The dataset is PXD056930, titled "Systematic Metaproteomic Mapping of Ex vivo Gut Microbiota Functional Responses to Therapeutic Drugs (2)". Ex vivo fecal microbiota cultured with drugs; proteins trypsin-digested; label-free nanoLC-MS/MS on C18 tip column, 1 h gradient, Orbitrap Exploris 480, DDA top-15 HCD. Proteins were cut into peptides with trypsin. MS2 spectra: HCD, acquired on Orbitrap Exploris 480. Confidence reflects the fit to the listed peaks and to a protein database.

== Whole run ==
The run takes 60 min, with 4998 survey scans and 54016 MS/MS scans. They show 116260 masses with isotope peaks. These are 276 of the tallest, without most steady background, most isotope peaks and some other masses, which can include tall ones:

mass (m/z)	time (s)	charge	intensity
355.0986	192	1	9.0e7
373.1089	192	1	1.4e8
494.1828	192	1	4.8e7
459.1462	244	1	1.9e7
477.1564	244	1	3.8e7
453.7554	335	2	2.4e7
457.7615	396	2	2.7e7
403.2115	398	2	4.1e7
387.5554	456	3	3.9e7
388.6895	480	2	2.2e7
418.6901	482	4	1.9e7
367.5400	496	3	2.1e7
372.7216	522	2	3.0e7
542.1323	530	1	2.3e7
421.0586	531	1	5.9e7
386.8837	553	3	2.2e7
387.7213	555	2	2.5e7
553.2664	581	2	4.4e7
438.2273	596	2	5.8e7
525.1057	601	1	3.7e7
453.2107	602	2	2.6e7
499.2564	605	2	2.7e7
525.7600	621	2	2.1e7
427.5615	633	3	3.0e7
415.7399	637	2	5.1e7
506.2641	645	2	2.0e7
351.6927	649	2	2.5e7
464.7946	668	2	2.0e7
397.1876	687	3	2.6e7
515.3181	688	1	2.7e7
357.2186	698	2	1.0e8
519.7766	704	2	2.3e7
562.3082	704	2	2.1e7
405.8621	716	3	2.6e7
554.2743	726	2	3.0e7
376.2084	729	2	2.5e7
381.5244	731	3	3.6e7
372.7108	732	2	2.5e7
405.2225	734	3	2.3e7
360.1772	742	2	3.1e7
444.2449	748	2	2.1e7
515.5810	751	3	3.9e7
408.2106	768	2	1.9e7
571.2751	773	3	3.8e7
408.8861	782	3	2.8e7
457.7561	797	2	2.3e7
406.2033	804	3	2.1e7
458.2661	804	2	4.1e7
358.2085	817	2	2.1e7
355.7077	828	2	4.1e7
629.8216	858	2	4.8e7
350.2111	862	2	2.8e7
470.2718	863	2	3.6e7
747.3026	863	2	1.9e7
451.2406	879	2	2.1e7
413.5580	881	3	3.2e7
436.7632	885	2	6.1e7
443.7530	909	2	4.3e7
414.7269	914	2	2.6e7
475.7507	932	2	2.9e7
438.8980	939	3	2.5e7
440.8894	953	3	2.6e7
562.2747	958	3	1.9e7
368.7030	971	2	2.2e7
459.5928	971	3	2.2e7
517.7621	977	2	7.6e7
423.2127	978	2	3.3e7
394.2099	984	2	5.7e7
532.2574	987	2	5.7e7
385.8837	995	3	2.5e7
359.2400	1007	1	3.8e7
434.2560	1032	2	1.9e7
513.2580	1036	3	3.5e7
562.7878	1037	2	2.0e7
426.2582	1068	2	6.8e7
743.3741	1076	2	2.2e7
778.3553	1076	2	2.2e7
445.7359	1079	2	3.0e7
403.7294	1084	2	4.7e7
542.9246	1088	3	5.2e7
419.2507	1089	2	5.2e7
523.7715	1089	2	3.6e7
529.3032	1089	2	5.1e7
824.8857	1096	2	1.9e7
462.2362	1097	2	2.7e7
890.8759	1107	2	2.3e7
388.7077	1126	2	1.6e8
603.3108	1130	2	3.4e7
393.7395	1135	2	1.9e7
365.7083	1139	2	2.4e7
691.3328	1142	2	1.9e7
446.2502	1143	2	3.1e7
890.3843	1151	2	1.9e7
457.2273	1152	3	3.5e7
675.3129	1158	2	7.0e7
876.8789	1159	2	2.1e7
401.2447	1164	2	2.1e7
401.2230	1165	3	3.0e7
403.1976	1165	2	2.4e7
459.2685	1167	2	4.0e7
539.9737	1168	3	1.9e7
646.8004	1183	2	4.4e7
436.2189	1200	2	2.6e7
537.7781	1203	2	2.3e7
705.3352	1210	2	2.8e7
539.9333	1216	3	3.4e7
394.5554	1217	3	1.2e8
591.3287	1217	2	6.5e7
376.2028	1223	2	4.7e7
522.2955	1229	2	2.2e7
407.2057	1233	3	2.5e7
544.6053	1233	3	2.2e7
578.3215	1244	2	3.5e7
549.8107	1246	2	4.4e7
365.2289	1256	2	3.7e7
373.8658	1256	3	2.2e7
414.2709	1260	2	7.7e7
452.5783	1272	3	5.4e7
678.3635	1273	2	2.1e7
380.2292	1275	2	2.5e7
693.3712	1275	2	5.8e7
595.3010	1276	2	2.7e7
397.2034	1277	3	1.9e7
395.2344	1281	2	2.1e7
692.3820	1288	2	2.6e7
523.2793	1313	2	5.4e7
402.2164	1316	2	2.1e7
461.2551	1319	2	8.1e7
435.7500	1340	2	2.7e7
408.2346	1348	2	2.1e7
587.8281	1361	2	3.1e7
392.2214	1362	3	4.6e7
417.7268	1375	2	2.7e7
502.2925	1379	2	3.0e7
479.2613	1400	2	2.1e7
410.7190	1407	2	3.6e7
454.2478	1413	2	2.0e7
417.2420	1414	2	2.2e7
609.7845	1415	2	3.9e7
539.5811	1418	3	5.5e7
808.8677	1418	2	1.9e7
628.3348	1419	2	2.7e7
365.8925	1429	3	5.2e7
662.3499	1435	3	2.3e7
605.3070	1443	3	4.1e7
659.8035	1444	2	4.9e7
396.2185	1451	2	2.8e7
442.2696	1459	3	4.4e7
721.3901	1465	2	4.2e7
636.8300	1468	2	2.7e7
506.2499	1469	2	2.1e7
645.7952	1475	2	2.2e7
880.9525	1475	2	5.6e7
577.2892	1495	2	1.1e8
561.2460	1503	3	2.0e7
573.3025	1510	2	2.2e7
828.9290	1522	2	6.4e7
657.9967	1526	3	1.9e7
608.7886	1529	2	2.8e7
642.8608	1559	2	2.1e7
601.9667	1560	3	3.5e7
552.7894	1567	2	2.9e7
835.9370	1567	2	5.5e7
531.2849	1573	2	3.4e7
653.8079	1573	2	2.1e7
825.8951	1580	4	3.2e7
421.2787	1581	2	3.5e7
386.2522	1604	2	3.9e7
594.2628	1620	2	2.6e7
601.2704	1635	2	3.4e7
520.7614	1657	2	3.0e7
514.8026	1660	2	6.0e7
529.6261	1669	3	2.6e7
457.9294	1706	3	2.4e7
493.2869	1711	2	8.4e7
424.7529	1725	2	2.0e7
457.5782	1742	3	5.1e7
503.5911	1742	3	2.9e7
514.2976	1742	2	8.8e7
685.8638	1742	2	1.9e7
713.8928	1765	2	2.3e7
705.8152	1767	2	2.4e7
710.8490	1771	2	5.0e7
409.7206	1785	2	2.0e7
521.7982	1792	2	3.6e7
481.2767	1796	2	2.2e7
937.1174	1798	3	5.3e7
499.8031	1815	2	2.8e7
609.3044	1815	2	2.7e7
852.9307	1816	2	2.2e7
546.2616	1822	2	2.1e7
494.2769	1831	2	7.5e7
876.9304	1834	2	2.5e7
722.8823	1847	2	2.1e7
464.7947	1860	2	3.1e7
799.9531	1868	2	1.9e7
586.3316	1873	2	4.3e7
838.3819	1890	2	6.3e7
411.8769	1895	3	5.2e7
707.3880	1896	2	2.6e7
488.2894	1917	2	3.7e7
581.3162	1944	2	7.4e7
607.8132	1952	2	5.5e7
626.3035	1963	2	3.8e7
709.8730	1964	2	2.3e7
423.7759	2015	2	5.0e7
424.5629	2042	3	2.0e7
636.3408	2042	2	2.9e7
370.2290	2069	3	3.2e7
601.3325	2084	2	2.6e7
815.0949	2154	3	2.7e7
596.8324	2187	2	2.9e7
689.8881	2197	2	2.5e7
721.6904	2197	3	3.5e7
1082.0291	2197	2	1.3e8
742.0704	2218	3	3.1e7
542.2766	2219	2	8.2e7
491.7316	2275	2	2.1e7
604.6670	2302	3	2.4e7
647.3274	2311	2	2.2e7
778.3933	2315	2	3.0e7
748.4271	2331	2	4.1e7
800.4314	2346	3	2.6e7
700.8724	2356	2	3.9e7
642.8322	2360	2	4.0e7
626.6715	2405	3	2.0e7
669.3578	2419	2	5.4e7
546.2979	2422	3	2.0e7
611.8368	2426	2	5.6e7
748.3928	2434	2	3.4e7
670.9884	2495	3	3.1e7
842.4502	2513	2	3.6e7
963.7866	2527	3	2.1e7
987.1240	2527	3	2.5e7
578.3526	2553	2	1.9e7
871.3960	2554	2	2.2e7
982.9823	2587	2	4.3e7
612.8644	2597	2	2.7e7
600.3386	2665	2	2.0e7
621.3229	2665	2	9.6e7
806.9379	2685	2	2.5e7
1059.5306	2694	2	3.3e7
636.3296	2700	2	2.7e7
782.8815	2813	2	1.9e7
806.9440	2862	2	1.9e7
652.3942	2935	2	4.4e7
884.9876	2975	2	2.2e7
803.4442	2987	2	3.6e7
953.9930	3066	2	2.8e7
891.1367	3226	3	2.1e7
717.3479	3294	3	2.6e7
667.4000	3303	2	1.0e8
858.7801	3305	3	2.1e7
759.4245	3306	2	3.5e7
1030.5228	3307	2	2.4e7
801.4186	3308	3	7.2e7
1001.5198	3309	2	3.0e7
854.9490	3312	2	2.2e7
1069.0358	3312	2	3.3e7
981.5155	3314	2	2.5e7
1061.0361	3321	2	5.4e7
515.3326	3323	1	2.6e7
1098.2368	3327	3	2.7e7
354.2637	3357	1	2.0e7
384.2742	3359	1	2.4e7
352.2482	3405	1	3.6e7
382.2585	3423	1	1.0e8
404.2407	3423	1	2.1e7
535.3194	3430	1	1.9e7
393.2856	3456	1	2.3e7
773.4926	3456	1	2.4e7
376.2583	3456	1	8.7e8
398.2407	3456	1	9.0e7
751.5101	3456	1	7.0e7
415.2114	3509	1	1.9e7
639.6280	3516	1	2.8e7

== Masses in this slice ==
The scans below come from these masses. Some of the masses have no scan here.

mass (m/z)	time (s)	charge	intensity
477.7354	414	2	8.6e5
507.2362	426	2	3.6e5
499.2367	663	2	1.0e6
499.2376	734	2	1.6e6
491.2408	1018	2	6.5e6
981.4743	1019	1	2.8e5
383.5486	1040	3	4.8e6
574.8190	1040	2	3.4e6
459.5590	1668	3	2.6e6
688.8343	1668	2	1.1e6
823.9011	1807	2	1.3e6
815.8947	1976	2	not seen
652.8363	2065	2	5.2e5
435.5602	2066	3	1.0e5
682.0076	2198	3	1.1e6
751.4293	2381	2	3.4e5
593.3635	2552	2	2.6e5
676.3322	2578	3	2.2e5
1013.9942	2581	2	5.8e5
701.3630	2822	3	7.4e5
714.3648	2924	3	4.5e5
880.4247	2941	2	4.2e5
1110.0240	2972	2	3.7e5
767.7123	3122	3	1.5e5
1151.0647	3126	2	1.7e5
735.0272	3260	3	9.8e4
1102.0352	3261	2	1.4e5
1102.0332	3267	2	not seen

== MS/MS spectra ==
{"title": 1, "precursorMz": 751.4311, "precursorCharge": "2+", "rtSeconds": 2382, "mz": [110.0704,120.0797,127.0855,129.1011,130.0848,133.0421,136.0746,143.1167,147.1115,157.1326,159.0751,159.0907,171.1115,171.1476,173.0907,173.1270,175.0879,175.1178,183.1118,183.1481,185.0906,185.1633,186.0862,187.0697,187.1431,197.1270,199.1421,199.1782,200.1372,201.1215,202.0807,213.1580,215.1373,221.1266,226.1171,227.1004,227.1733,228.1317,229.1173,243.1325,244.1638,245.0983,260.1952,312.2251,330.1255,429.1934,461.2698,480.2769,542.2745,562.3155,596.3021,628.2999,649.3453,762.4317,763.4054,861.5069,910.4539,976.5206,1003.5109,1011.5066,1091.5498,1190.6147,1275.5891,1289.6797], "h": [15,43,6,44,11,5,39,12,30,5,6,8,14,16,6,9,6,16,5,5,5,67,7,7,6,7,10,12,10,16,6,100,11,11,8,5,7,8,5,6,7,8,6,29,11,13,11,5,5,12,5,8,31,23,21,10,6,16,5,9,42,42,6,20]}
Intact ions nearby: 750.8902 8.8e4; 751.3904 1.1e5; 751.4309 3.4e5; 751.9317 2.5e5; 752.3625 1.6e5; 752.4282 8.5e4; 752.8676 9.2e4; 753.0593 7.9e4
Assigned peaks:
147.1115,y1
260.1952,y2
461.2698,y5
562.3155,y6
649.3453,y7
762.4317,y8
976.5206,y10
1091.5498,y11
1190.6147,y12
1289.6797,y13
213.1580,b2
312.2251,b3
129.1011,y1-H2O
130.0848,y1-NH3
185.1633,a2
159.0751,internal-TG
171.1476,internal-VV-CO
173.1270,internal-IS-CO
183.1118,internal-IS-H2O
199.1421,internal-VV
201.1215,internal-IS
202.0807,internal-GGS
330.1255,internal-VDD
429.1934,internal-VVDD
First choice: VLVVDDVISTGGSLK
Confidence: 99%

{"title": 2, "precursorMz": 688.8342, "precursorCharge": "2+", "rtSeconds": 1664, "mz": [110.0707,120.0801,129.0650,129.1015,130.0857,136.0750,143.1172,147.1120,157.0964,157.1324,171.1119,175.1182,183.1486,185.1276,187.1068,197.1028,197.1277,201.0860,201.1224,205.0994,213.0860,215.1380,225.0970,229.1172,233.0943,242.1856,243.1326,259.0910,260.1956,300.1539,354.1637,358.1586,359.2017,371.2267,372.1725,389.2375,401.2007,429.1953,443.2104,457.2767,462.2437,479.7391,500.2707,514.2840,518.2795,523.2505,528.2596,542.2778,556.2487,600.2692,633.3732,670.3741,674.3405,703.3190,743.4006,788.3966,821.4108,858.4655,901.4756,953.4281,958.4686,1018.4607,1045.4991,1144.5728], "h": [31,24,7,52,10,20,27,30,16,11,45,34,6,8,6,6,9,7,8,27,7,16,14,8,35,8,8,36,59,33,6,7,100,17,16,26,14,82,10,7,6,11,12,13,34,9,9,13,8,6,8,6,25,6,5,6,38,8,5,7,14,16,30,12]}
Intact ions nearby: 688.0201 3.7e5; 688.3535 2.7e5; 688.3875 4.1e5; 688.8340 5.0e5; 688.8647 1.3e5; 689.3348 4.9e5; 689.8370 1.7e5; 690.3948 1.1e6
Assigned peaks:
175.1182,y1
359.2017,y3
674.3405,y6
821.4108,y7
958.4686,y8
479.7391,y8++
1045.4991,y9
523.2505,y9++
1144.5728,y10
233.0943,b2
556.2487,b5
703.3190,b6
1018.4607,b9
205.0994,a2
528.2596,a5
110.0707,H immonium
120.0801,F immonium
First choice: TMVSHFSIDPSR
Confidence: 99%

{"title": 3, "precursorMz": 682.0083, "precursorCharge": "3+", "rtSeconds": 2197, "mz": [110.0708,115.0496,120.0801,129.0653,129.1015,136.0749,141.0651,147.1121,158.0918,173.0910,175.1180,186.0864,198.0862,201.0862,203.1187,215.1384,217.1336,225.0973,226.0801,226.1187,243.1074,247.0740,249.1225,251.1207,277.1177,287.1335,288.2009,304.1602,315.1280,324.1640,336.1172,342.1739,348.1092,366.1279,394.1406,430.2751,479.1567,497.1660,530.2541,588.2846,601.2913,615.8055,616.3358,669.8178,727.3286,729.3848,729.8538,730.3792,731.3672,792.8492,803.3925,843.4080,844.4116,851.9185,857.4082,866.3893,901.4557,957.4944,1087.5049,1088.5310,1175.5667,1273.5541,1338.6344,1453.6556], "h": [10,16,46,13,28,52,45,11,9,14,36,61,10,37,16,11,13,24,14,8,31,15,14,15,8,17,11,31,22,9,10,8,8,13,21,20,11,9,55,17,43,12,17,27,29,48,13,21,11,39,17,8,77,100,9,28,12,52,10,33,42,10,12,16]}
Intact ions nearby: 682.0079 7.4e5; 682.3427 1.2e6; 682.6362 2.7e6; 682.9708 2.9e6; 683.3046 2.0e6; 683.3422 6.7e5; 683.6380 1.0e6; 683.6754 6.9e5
Assigned peaks:
175.1180,y1
430.2751,y4
616.3358,y6
731.3672,y7
615.8055,y11++
729.8538,y13++
803.3925,y14++
851.9185,y15++
901.4557,y16++
243.1074,b2
342.1739,b3
158.0918,y1-NH3
843.4080,y15-NH3++
225.0973,b2-H2O
226.0801,b2-NH3
324.1640,b3-H2O
120.0801,F immonium
First choice: QNVPFLDRDEVDADAIAR
Confidence: 99%
Further peaks fit a co-eluting peptide: GGAEFMDYSMIDKAPEER, 3+, precursor 682.64. Ions: b2 115.0496, b3 186.0864, y2 304.1602, b4 315.1280, y4 530.2541, y5 601.2913, y6 729.3848, y7 844.4116, y8 957.4944, y9 1088.5310, y10 1175.5667, y11 1338.6344, y12 1453.6556

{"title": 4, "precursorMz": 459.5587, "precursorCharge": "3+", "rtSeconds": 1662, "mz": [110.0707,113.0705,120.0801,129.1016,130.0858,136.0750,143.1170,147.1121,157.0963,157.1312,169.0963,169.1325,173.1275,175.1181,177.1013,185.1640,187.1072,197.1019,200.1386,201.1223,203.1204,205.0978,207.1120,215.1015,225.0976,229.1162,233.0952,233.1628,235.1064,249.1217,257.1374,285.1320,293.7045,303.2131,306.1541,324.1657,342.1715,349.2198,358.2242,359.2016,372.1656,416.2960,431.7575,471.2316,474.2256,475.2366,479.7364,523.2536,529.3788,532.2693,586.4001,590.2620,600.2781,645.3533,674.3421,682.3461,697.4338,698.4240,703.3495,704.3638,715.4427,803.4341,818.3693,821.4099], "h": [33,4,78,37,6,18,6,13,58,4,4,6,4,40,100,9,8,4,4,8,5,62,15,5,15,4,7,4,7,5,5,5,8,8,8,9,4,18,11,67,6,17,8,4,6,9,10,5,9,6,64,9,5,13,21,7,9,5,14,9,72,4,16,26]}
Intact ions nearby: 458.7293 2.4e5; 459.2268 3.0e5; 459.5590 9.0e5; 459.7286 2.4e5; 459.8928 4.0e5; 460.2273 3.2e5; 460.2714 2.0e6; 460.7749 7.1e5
The same neutral mass as scan 2, at another charge and at about the same time. The peaks in common include that scan's b2, y1, y3, y6, y7, y8++ and y9++.
Assigned peaks:
175.1181,y1
359.2016,y3
474.2256,y4
674.3421,y6
821.4099,y7
479.7364,y8++
523.2536,y9++
233.0952,b2
342.1715,y3-NH3
205.0978,a2
306.1541,internal-VSH-H2O
324.1657,internal-VSH
372.1656,internal-SHF
471.2316,internal-VSHF
110.0707,H immonium
120.0801,F immonium
First choice: TMVSHFSIDPSR
Confidence: 99%

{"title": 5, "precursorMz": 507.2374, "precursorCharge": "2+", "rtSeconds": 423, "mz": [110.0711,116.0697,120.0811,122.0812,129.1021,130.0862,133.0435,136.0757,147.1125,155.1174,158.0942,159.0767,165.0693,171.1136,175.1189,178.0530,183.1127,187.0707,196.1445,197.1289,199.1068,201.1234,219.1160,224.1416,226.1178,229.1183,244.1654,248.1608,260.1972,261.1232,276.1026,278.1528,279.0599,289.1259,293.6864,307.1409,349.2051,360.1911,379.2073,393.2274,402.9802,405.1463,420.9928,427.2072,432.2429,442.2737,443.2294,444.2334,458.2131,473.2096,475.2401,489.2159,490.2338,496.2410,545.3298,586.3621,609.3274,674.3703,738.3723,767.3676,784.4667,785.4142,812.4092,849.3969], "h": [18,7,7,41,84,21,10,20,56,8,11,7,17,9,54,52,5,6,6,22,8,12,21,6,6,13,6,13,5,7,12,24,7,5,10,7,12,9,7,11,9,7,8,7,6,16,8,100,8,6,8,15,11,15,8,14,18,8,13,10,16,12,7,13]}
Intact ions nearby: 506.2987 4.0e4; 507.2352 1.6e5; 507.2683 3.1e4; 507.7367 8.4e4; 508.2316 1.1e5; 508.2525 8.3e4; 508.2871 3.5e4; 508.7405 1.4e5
Assigned peaks:
147.1125,y1
248.1608,y2
349.2051,y3
496.2410,y4
609.3274,y5
738.3723,y6
276.1026,b2
405.1463,b3
129.1021,y1-H2O
130.0862,y1-NH3
432.2429,y4-CH4SO
545.3298,y5-CH4SO
674.3703,y6-CH4SO
849.3969,y7-NH3
475.2401,precursor-CH4SO++
First choice: M(+15.99)QEIM(+15.99)TTK
Confidence: 99%

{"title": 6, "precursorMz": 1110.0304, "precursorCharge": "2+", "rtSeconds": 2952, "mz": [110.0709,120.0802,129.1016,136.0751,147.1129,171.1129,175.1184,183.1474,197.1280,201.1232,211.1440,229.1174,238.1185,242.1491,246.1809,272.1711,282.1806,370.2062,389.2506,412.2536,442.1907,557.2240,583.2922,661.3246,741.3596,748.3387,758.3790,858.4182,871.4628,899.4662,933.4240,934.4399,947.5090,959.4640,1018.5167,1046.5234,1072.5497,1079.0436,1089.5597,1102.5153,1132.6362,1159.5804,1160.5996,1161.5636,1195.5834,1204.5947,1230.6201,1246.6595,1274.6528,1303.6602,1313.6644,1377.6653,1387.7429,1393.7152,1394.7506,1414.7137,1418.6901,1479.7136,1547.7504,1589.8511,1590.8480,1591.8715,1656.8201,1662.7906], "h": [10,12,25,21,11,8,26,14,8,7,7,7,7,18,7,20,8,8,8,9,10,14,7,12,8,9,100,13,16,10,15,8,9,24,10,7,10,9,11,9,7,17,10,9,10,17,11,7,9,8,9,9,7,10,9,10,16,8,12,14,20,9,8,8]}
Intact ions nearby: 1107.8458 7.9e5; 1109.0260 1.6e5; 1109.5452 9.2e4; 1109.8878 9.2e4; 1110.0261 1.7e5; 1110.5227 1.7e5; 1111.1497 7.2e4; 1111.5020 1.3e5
Assigned peaks:
175.1184,y1
583.2922,y4
858.4182,y6
959.4640,y7
1072.5497,y8
1159.5804,y9
1230.6201,y10
1377.6653,y11
242.1491,b2
370.2062,b3
741.3596,b6
120.0802,F immonium
First choice: IQQENQTM(+15.99)ASITFQNFFR
Confidence: 99%
Further peaks fit a co-eluting peptide: MDIPSQEDVDAFLPPYEPR, 2+, precursor 1110.02. Ions: y2 272.1711, y5 661.3246, y6 758.3790, y7 871.4628, y9 1089.5597, y10 1204.5947, y11 1303.6602, y12 1418.6901

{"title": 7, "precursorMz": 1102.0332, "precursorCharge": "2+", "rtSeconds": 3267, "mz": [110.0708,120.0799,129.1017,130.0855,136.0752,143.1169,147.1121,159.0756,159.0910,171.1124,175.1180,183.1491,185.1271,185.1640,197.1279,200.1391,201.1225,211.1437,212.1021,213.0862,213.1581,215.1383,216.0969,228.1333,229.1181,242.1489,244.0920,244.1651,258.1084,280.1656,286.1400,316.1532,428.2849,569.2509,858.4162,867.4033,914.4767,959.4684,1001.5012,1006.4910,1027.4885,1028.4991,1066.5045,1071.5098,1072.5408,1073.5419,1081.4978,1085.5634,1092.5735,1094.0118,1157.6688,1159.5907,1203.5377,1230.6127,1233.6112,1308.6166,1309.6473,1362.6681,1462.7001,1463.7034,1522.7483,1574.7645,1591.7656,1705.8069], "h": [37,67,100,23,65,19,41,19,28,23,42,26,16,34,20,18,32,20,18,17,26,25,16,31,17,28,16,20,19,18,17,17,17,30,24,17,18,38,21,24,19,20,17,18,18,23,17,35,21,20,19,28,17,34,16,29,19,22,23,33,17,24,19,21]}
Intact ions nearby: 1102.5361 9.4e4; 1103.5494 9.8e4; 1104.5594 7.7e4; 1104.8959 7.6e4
Compared with scan 6, the neutral mass is about 15.99 Da lighter. Shared peaks include that scan's b2, y1, y6, y7, y8, y9 and y10.
Assigned peaks:
175.1180,y1
858.4162,y6
959.4684,y7
1072.5408,y8
1159.5907,y9
1230.6127,y10
1462.7001,y12
242.1489,b2
120.0799,F immonium
1073.5419,y8 13C
1463.7034,y12 13C
First choice: IQQENQTMASITFQNFFR
Confidence: 90%

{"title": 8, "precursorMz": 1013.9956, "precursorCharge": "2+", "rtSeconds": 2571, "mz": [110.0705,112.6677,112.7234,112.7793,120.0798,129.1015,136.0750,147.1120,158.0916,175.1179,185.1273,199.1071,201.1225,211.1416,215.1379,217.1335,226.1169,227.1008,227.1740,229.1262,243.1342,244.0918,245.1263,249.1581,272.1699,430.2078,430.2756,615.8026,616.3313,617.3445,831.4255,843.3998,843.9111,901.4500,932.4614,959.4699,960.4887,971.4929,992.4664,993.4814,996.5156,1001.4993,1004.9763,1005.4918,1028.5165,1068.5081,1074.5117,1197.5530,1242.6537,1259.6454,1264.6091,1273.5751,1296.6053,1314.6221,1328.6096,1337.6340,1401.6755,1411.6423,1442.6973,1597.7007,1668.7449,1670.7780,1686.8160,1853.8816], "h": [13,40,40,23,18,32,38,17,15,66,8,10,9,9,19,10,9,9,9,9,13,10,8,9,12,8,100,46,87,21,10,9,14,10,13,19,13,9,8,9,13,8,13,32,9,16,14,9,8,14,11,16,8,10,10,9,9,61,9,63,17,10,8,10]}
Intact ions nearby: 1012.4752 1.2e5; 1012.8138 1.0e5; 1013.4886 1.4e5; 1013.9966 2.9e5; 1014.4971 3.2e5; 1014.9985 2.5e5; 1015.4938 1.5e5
Compared with scan 3, the neutral mass is about 17.03 Da lighter. Shared peaks include scan 3's y1, y4, y6, y11++ and y16++.
Assigned peaks:
175.1179,y1
430.2756,y4
616.3313,y6
959.4699,y9
1074.5117,y10
615.8026,y11++
901.4500,y16++
1068.5081,b9
1197.5530,b10
1296.6053,b11
1411.6423,b12
1597.7007,b14
1668.7449,b15
158.0916,y1-NH3
229.1262,y2-NH3
1328.6096,y12-NH3
843.3998,y15-NH3++
1004.9763,precursor-H2O++
1005.4918,precursor-NH3++
185.1273,internal-AI
217.1335,internal-PF-CO
245.1263,internal-PF
120.0798,F immonium
First choice: (-17.03)-QNVPFLDRDEVDADAIAR
Confidence: 99%

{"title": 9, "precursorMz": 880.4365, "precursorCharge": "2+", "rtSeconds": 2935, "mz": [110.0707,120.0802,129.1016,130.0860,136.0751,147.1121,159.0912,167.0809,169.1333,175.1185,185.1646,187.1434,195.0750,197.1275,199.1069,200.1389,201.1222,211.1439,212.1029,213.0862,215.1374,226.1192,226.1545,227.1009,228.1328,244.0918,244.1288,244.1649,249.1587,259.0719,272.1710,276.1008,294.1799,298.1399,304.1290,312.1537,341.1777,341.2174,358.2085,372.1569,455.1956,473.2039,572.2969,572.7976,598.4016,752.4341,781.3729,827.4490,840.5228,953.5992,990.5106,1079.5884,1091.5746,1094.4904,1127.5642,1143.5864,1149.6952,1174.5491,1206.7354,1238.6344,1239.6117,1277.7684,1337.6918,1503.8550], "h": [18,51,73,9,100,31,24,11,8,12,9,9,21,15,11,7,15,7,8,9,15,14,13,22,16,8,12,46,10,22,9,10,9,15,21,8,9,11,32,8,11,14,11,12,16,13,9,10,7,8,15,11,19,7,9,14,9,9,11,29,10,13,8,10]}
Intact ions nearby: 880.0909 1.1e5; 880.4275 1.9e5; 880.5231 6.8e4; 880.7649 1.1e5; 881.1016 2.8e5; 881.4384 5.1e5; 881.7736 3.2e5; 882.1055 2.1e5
Assigned peaks: no assignments
First choice: no reliable match

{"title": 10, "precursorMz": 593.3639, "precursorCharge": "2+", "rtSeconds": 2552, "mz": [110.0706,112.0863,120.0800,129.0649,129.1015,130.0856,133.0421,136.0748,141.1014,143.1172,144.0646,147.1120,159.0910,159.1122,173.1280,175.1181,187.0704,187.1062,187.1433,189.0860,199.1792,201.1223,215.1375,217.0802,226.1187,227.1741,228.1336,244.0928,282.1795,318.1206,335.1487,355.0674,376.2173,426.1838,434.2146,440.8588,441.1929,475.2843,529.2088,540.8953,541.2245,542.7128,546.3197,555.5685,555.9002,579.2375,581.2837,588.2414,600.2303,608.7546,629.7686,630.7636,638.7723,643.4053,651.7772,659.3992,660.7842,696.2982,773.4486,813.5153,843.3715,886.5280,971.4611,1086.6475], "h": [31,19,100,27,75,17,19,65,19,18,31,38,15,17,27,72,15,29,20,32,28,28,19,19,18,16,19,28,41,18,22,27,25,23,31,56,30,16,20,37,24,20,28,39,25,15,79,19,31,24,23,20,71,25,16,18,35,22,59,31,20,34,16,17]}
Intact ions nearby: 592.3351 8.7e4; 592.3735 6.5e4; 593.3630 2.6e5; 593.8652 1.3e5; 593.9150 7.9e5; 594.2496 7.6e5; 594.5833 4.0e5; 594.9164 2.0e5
Assigned peaks:
147.1120,y1
376.2173,y4
475.2843,y5
546.3197,y6
659.3992,y7
773.4486,y8
886.5280,y9
1086.6475,y11
187.1062,b2
129.1015,y1-H2O
130.0856,y1-NH3
282.1795,b3-H2O
159.1122,a2
First choice: VSLLNLAVAGTK
Confidence: 99%

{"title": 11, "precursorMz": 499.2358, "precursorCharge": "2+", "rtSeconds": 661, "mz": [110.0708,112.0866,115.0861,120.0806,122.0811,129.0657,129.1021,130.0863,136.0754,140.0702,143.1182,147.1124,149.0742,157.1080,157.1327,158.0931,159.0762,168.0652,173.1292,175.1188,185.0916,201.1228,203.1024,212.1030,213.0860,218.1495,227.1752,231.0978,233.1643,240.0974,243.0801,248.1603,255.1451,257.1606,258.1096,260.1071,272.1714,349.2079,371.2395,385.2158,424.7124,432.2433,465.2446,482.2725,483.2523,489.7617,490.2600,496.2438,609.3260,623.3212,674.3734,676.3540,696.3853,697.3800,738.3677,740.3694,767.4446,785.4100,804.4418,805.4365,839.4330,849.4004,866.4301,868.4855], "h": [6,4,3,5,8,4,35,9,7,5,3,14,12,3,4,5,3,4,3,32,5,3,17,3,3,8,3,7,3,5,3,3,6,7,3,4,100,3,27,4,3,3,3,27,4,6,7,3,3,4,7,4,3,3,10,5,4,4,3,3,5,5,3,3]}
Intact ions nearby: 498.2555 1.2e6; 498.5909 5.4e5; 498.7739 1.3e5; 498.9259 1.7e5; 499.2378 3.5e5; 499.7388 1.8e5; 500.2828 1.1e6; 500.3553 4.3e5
Compared with scan 5, the neutral mass is about 16.00 Da lighter. The peaks in common include scan 5's y1, y2, y3, y4, y5 and y6. Moved by the same mass: that scan's b2 to 260.1071.
Assigned peaks:
147.1124,y1
248.1603,y2
349.2079,y3
496.2438,y4
609.3260,y5
738.3677,y6
866.4301,y7
260.1071,b2
129.1021,y1-H2O
130.0863,y1-NH3
432.2433,y4-CH4SO
674.3734,y6-CH4SO
849.4004,y7-NH3
424.7124,y7-H2O++
243.0801,b2-NH3
First choice: MQEIM(+15.99)TTK
Confidence: 90%

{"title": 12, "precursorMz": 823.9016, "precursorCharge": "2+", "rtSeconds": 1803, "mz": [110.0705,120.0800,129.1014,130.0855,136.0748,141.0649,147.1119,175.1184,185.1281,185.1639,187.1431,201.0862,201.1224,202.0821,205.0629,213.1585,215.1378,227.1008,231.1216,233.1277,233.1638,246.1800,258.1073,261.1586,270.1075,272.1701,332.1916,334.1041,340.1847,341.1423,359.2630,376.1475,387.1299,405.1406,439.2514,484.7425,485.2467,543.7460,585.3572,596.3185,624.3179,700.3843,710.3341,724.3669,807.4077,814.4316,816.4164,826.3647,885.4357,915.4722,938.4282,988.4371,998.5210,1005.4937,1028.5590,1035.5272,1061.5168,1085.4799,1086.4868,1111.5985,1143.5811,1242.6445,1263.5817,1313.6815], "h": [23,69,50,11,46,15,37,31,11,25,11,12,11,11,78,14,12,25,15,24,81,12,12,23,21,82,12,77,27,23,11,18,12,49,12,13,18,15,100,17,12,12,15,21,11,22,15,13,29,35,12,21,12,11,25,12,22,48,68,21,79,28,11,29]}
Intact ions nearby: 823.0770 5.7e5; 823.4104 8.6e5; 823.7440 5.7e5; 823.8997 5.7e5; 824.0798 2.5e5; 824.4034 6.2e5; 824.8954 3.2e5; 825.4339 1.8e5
Assigned peaks:
147.1119,y1
246.1800,y2
359.2630,y3
585.3572,y5
700.3843,y6
814.4316,y7
915.4722,y8
1028.5590,y9
1143.5811,y10
1242.6445,y11
1313.6815,y12
205.0629,b2
334.1041,b3
405.1406,b4
129.1014,y1-H2O
130.0855,y1-NH3
141.0649,b2-CH4SO
270.1075,b3-CH4SO
341.1423,b4-CH4SO
387.1299,b4-H2O
258.1073,internal-GEA
340.1847,internal-PEL
439.2514,internal-PELV
First choice: M(+15.99)GEAVDLTNDPELVK
Confidence: 99%

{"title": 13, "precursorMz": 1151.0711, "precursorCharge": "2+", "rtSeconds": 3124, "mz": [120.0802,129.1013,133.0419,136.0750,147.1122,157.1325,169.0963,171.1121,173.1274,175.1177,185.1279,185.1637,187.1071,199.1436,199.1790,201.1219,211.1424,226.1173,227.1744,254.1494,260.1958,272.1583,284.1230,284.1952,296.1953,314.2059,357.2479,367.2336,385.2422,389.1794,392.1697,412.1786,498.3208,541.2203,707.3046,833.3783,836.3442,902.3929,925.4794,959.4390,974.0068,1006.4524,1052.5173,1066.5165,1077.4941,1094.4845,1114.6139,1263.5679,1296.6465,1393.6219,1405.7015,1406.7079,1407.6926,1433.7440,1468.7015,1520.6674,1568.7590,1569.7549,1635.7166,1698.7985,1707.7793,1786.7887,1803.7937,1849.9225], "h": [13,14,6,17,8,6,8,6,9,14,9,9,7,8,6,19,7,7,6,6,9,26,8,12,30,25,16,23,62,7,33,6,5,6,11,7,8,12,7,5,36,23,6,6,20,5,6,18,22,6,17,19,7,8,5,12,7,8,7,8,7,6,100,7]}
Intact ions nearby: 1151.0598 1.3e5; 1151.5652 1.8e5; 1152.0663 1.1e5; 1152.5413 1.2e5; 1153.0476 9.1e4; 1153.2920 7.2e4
Assigned peaks:
175.1177,y1
392.1697,y3
707.3046,y6
836.3442,y7
1006.4524,y9
1077.4941,y10
1263.5679,y11
1520.6674,y13
1635.7166,y14
1803.7937,y16
902.3929,y16++
201.1219,b2
314.2059,b3
385.2422,b4
498.3208,b5
296.1953,b3-H2O
367.2336,b4-H2O
173.1274,a2
357.2479,a4
157.1325,internal-IA-CO
169.0963,internal-PA
171.1121,internal-GL
185.1279,internal-IA
211.1424,internal-IP
254.1494,internal-SIA-H2O
272.1583,internal-SIA
284.1230,internal-PAD
412.1786,internal-PADQ
541.2203,internal-PADQE
133.0419,C(cam) immonium
First choice: LSIAIPADQEWAGLESLDGC(+57.02)R
Confidence: 90%

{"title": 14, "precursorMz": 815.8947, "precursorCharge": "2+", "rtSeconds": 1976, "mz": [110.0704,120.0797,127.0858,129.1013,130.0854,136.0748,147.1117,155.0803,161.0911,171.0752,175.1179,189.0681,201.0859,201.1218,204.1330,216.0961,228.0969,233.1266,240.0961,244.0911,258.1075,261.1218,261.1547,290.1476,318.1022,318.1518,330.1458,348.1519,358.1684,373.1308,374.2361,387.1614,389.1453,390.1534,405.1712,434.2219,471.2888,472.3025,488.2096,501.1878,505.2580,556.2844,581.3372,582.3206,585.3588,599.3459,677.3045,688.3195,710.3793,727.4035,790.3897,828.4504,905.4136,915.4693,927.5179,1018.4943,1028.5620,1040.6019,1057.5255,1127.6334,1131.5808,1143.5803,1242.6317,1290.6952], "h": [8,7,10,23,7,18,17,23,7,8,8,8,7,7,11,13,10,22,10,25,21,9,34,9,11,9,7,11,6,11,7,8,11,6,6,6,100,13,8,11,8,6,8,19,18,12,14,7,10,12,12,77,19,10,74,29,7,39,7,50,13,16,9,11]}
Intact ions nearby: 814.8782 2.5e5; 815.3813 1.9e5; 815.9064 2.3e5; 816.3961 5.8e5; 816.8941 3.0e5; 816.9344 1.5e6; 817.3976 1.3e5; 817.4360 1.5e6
Against scan 12, the neutral mass is about 16.01 Da lighter. Shared peaks include scan 12's y1, y5, y8, y9 and y10.
Assigned peaks:
147.1117,y1
585.3588,y5
915.4693,y8
1028.5620,y9
1143.5803,y10
189.0681,b2
389.1453,b4
488.2096,b5
129.1013,y1-H2O
130.0854,y1-NH3
First choice: MGEAVDLTNDPELVK
Confidence: 90%

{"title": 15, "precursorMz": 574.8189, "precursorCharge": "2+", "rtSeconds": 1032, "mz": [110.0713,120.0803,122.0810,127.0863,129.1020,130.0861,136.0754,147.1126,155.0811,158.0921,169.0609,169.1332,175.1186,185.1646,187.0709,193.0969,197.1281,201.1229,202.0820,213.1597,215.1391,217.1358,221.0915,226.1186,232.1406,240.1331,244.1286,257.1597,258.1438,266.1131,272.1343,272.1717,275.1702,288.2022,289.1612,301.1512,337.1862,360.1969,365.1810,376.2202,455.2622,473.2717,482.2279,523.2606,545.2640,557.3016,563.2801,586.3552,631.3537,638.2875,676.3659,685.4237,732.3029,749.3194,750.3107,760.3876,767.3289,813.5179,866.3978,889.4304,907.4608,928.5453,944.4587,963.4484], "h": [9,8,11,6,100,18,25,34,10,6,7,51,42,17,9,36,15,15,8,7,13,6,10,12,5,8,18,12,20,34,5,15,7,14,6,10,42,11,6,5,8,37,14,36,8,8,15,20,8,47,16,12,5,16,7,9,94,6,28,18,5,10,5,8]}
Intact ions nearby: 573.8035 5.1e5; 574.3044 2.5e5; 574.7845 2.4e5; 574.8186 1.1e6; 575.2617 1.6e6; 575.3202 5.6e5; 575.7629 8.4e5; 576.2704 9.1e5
Assigned peaks:
147.1126,y1
275.1702,y2
376.2202,y3
473.2717,y4
586.3552,y5
685.4237,y6
813.5179,y7
928.5453,y8
221.0915,b2
563.2801,b5
676.3659,b6
129.1020,y1-H2O
130.0861,y1-NH3
257.1597,y2-H2O
258.1438,y2-NH3
455.2622,y4-H2O
193.0969,a2
136.0754,Y immonium
First choice: GYDKVLPTQK
Confidence: 99%
Further peaks fit a co-eluting peptide: EGPVEDYANR, 2+, precursor 575.26. Ions: y1 175.1186, b2 187.0709, y2 289.1612, y3 360.1969, y4 523.2606, y5 638.2875, y6 767.3289, y7 866.3978, y8 963.4484

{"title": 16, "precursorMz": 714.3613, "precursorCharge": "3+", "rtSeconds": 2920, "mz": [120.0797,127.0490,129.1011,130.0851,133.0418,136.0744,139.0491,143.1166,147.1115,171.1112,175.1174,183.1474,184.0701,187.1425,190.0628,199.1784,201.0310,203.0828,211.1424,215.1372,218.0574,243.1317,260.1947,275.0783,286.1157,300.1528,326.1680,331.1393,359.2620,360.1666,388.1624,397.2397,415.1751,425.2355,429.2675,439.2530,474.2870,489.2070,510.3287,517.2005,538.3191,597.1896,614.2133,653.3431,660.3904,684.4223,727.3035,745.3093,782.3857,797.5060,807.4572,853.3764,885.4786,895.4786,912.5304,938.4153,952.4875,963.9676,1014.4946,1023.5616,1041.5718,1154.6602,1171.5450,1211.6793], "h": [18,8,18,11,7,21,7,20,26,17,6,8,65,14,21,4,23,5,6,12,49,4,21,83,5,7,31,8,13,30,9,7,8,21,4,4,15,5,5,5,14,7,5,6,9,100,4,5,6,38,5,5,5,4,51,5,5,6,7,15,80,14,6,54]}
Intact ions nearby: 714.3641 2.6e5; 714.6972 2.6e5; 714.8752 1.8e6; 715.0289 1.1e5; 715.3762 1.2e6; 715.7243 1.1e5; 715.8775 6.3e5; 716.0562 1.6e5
Assigned peaks:
147.1115,y1
260.1947,y2
660.3904,y6
807.4572,y7
963.9676,y16++
1014.4946,y17++
215.1372,b2
1171.5450,b10
129.1011,y1-H2O
130.0851,y1-NH3
425.2355,b4-NH3
187.1425,a2
120.0797,F immonium
136.0744,Y immonium
First choice: ITINDRDIDN(+0.98)YFGLETLK
Confidence: 55%
Also possible: ITIN(+0.98)DRDIDNYFGLETLK (confidence 25%)
Localization is not certain.

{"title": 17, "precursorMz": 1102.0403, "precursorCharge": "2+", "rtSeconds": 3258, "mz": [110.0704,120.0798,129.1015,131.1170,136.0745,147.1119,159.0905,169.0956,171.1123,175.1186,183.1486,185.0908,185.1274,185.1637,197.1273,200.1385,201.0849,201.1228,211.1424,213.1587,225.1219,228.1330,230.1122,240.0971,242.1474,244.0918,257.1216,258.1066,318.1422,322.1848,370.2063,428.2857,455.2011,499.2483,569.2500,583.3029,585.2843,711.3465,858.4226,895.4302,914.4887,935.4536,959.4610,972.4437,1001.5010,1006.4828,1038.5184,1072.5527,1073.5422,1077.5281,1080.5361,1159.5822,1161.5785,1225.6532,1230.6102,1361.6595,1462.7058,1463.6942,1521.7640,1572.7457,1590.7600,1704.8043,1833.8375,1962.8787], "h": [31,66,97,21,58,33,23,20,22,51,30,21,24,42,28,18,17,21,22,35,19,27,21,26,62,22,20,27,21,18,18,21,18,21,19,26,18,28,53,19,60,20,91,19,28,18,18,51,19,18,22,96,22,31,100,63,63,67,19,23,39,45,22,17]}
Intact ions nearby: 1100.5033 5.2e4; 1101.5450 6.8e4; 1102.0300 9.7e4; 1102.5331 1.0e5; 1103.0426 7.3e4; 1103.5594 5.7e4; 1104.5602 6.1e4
The same precursor as scan 7 and at about the same time. Shared peaks include scan 7's b2, y1, y6, y7, y8, y9, y10 and y12.
Assigned peaks:
175.1186,y1
322.1848,y2
583.3029,y4
711.3465,y5
858.4226,y6
959.4610,y7
1072.5527,y8
1159.5822,y9
1230.6102,y10
1361.6595,y11
1462.7058,y12
1590.7600,y13
1704.8043,y14
1833.8375,y15
242.1474,b2
370.2063,b3
499.2483,b4
1572.7457,y13-H2O
972.4437,y16-H2O++
225.1219,b2-NH3
201.1228,internal-SI
230.1122,internal-QT
240.0971,internal-QE-H2O
244.0918,internal-EN
257.1216,internal-QQ
258.1066,internal-QE
120.0798,F immonium
First choice: IQQENQTMASITFQNFFR
Confidence: 90%

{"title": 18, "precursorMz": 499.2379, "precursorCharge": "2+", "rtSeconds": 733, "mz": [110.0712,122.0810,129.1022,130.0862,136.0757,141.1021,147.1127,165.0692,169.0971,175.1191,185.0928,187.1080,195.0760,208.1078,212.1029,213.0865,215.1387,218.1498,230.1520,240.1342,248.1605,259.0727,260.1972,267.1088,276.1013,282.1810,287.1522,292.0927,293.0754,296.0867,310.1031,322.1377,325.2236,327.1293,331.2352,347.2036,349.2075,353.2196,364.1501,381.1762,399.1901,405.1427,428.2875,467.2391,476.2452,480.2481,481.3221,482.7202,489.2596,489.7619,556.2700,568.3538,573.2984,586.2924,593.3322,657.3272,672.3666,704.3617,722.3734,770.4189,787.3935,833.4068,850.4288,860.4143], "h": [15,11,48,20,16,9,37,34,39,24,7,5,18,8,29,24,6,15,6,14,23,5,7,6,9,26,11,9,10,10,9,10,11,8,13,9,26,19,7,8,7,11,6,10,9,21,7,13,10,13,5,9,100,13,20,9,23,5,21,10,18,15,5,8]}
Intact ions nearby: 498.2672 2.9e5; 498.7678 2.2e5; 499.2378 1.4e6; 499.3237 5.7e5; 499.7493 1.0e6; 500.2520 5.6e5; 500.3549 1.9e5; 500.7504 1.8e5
The same precursor as scan 11. A modification may sit on another residue here, which would move the fragments between the two sites. Recurring here: scan 11's y1, y2 and y3.
Assigned peaks:
147.1127,y1
248.1605,y2
349.2075,y3
480.2481,y4
593.3322,y5
722.3734,y6
850.4288,y7
276.1013,b2
405.1427,b3
129.1022,y1-H2O
130.0862,y1-NH3
230.1520,y2-H2O
704.3617,y6-H2O
833.4068,y7-NH3
259.0727,b2-NH3
467.2391,precursor-CH4SO++
First choice: M(+15.99)QEIMTTK
Confidence: 99%
Further peaks fit a co-eluting peptide: NPDVPETAR, 2+, precursor 499.75. Ions: y1 175.1191, b2 212.1029, b3 327.1293, y3 347.2036, y4 476.2452, y5 573.2984, y6 672.3666, y7 787.3935

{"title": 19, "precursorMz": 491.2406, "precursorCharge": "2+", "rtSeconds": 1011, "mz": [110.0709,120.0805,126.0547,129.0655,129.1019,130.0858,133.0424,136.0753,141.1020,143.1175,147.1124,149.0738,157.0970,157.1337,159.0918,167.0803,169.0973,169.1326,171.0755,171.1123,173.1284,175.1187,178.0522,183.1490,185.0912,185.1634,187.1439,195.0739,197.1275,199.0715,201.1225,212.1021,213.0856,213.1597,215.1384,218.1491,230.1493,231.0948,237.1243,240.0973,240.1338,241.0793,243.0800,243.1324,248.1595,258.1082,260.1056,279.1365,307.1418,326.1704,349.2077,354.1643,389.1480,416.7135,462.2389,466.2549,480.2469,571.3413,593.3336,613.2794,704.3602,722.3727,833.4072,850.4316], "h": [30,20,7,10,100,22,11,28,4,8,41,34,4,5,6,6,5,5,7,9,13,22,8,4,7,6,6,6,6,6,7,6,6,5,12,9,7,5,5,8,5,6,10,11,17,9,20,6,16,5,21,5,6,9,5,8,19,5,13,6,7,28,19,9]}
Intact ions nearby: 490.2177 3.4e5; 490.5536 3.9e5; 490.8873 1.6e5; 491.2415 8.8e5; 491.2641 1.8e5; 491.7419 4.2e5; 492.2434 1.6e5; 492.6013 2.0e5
Compared with scan 11, this peptide measures about 15.99 Da lighter. Shared peaks include scan 11's b2, y1, y2 and y3. Shifted by that mass: scan 11's y4 to 480.2469, y5 to 593.3336, y6 to 722.3727, y7 to 850.4316.
Assigned peaks:
147.1124,y1
248.1595,y2
349.2077,y3
480.2469,y4
593.3336,y5
722.3727,y6
850.4316,y7
260.1056,b2
389.1480,b3
129.1019,y1-H2O
130.0858,y1-NH3
230.1493,y2-H2O
462.2389,y4-H2O
704.3602,y6-H2O
833.4072,y7-NH3
416.7135,y7-H2O++
243.0800,b2-NH3
First choice: MQEIMTTK
Confidence: 99%

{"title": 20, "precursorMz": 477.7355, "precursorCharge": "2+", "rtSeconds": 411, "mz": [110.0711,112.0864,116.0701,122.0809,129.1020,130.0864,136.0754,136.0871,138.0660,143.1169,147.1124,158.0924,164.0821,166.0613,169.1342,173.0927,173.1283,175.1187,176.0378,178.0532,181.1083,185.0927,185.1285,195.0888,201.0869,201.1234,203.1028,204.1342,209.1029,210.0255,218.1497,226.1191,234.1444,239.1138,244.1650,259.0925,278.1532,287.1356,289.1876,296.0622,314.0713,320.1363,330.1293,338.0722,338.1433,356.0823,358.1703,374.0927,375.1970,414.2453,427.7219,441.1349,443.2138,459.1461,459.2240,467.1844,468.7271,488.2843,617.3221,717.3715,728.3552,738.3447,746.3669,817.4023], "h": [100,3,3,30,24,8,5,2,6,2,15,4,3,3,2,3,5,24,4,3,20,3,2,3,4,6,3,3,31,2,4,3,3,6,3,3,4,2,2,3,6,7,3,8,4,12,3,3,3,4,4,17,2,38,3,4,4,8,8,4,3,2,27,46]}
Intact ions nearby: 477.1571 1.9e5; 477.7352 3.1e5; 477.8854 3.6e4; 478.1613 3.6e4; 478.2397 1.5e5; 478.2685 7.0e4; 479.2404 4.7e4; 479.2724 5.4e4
Assigned peaks:
175.1187,y1
375.1970,y3
488.2843,y4
617.3221,y5
746.3669,y6
817.4023,y7
209.1029,b2
338.1433,b3
467.1844,b4
158.0924,y1-NH3
287.1356,y2-NH3
358.1703,y3-NH3
728.3552,y6-H2O
320.1363,b3-H2O
181.1083,a2
468.7271,precursor-H2O++
173.0927,internal-AE-CO
185.1285,internal-IA
201.0869,internal-AE
259.0925,internal-EE
330.1293,internal-AEE
443.2138,internal-AEEI
110.0711,H immonium
112.0864,R-NH3 immonium
First choice: HAEEIAER
Confidence: 99%

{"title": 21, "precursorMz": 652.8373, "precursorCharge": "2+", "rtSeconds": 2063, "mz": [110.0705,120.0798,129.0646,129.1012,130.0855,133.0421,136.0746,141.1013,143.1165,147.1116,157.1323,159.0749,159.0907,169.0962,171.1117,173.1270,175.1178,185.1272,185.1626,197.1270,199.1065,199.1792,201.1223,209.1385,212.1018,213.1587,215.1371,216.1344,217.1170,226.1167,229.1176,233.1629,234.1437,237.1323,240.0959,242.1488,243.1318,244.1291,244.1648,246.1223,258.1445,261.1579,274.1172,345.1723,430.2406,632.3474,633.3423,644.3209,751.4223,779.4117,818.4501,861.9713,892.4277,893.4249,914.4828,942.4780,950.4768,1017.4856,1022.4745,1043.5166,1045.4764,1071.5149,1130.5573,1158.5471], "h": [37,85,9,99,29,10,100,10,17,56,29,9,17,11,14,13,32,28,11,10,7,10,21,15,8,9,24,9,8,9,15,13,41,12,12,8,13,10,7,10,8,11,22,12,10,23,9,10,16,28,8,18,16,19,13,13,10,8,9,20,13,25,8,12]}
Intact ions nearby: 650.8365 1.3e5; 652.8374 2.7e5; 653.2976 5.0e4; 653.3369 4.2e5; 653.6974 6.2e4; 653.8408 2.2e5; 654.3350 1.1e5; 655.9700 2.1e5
Assigned peaks:
147.1116,y1
234.1437,y2
632.3474,b5
779.4117,b6
942.4780,b7
1071.5149,b8
1158.5471,b9
129.1012,y1-H2O
130.0855,y1-NH3
216.1344,y2-H2O
217.1170,y2-NH3
345.1723,y3-H2O
1130.5573,y9-H2O
751.4223,a6
914.4828,a7
1043.5166,a8
644.3209,precursor-NH3++
120.0798,F immonium
136.0746,Y immonium
First choice: RTFLNFYESK
Confidence: 99%

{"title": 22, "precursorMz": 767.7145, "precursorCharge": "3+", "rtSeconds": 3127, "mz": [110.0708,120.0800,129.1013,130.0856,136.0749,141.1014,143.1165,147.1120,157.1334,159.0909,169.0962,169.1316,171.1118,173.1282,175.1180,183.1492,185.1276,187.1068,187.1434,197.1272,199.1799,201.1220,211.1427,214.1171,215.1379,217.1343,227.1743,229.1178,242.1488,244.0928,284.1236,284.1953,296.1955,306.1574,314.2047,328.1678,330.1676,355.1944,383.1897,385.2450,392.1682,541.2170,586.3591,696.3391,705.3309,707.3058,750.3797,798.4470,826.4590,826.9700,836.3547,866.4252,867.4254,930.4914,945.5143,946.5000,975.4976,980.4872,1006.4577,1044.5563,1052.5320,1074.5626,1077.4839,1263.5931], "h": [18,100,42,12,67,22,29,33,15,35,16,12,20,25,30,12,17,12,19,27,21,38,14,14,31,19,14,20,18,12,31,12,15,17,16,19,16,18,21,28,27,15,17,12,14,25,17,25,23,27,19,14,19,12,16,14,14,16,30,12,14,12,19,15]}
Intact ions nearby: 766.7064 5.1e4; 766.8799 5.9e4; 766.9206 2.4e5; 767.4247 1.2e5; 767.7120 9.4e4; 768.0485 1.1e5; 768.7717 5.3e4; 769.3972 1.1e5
Same neutral mass as scan 13, in a different charge state and at about the same time. The peaks in common include that scan's b4, y1, y3, y6, y7, y9, y10 and y11.
Assigned peaks:
175.1180,y1
392.1682,y3
707.3058,y6
836.3547,y7
1006.4577,y9
1077.4839,y10
1263.5931,y11
201.1220,b2
314.2047,b3
385.2450,b4
296.1955,b3-H2O
173.1282,a2
242.1488,internal-AGL
284.1236,internal-PAD
159.0909,W immonium
First choice: LSIAIPADQEWAGLESLDGC(+57.02)R
Confidence: 99%

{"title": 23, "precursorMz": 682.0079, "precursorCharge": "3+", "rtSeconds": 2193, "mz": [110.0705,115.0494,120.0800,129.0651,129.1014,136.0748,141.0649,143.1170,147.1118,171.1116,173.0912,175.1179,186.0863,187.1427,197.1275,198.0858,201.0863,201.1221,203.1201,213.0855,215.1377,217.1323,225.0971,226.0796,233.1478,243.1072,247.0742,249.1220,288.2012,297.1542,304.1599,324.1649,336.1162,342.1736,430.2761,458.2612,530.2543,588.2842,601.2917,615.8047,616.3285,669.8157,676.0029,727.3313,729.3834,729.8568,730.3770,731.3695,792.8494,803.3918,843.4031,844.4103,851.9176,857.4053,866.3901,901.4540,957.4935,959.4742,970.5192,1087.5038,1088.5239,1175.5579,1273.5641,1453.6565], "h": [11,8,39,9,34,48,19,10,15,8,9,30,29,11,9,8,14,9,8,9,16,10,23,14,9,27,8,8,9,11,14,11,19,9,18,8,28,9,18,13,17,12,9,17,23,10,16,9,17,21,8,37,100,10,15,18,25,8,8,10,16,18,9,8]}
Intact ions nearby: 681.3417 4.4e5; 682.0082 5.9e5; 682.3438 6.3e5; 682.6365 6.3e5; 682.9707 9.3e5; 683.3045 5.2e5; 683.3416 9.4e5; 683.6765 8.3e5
Same precursor as scan 3 and at about the same time. Shared peaks include scan 3's y1, y4, y7, y11++, y13++, y14++, y15++ and y16++.
Assigned peaks:
175.1179,y1
430.2761,y4
731.3695,y7
959.4742,y9
615.8047,y11++
729.8568,y13++
803.3918,y14++
851.9176,y15++
901.4540,y16++
243.1072,b2
342.1736,b3
225.0971,b2-H2O
226.0796,b2-NH3
324.1649,b3-H2O
676.0029,precursor-H2O+++
120.0800,F immonium
First choice: QNVPFLDRDEVDADAIAR
Confidence: 99%
Further peaks fit a co-eluting peptide: GGAEFMDYSMIDKAPEER, 3+, precursor 682.64. Ions: b2 115.0494, b3 186.0863, y2 304.1599, y4 530.2543, y5 601.2917, y6 729.3834, y7 844.4103, y8 957.4935, y12 1453.6565

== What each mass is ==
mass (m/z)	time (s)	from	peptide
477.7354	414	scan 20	HAEEIAER
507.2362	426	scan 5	M(+15.99)QEIM(+15.99)TTK
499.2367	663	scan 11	MQEIM(+15.99)TTK
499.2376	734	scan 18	M(+15.99)QEIMTTK
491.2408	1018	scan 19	MQEIMTTK
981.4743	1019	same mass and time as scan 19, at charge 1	MQEIMTTK
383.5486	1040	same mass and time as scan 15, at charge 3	GYDKVLPTQK
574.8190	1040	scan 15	GYDKVLPTQK
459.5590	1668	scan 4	TMVSHFSIDPSR
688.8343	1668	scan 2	TMVSHFSIDPSR
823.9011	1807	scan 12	M(+15.99)GEAVDLTNDPELVK
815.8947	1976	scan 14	MGEAVDLTNDPELVK
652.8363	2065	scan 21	RTFLNFYESK
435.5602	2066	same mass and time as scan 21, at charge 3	RTFLNFYESK
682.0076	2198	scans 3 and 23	QNVPFLDRDEVDADAIAR
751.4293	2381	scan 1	VLVVDDVISTGGSLK
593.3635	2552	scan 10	VSLLNLAVAGTK
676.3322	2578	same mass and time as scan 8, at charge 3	(-17.03)-QNVPFLDRDEVDADAIAR
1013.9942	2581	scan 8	(-17.03)-QNVPFLDRDEVDADAIAR
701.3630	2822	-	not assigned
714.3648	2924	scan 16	ITINDRDIDN(+0.98)YFGLETLK (uncertain)
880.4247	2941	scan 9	not assigned
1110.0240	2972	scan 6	IQQENQTM(+15.99)ASITFQNFFR
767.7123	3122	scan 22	LSIAIPADQEWAGLESLDGC(+57.02)R
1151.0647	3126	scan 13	LSIAIPADQEWAGLESLDGC(+57.02)R
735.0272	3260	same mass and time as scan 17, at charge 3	IQQENQTMASITFQNFFR
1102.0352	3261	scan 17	IQQENQTMASITFQNFFR
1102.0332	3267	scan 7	IQQENQTMASITFQNFFR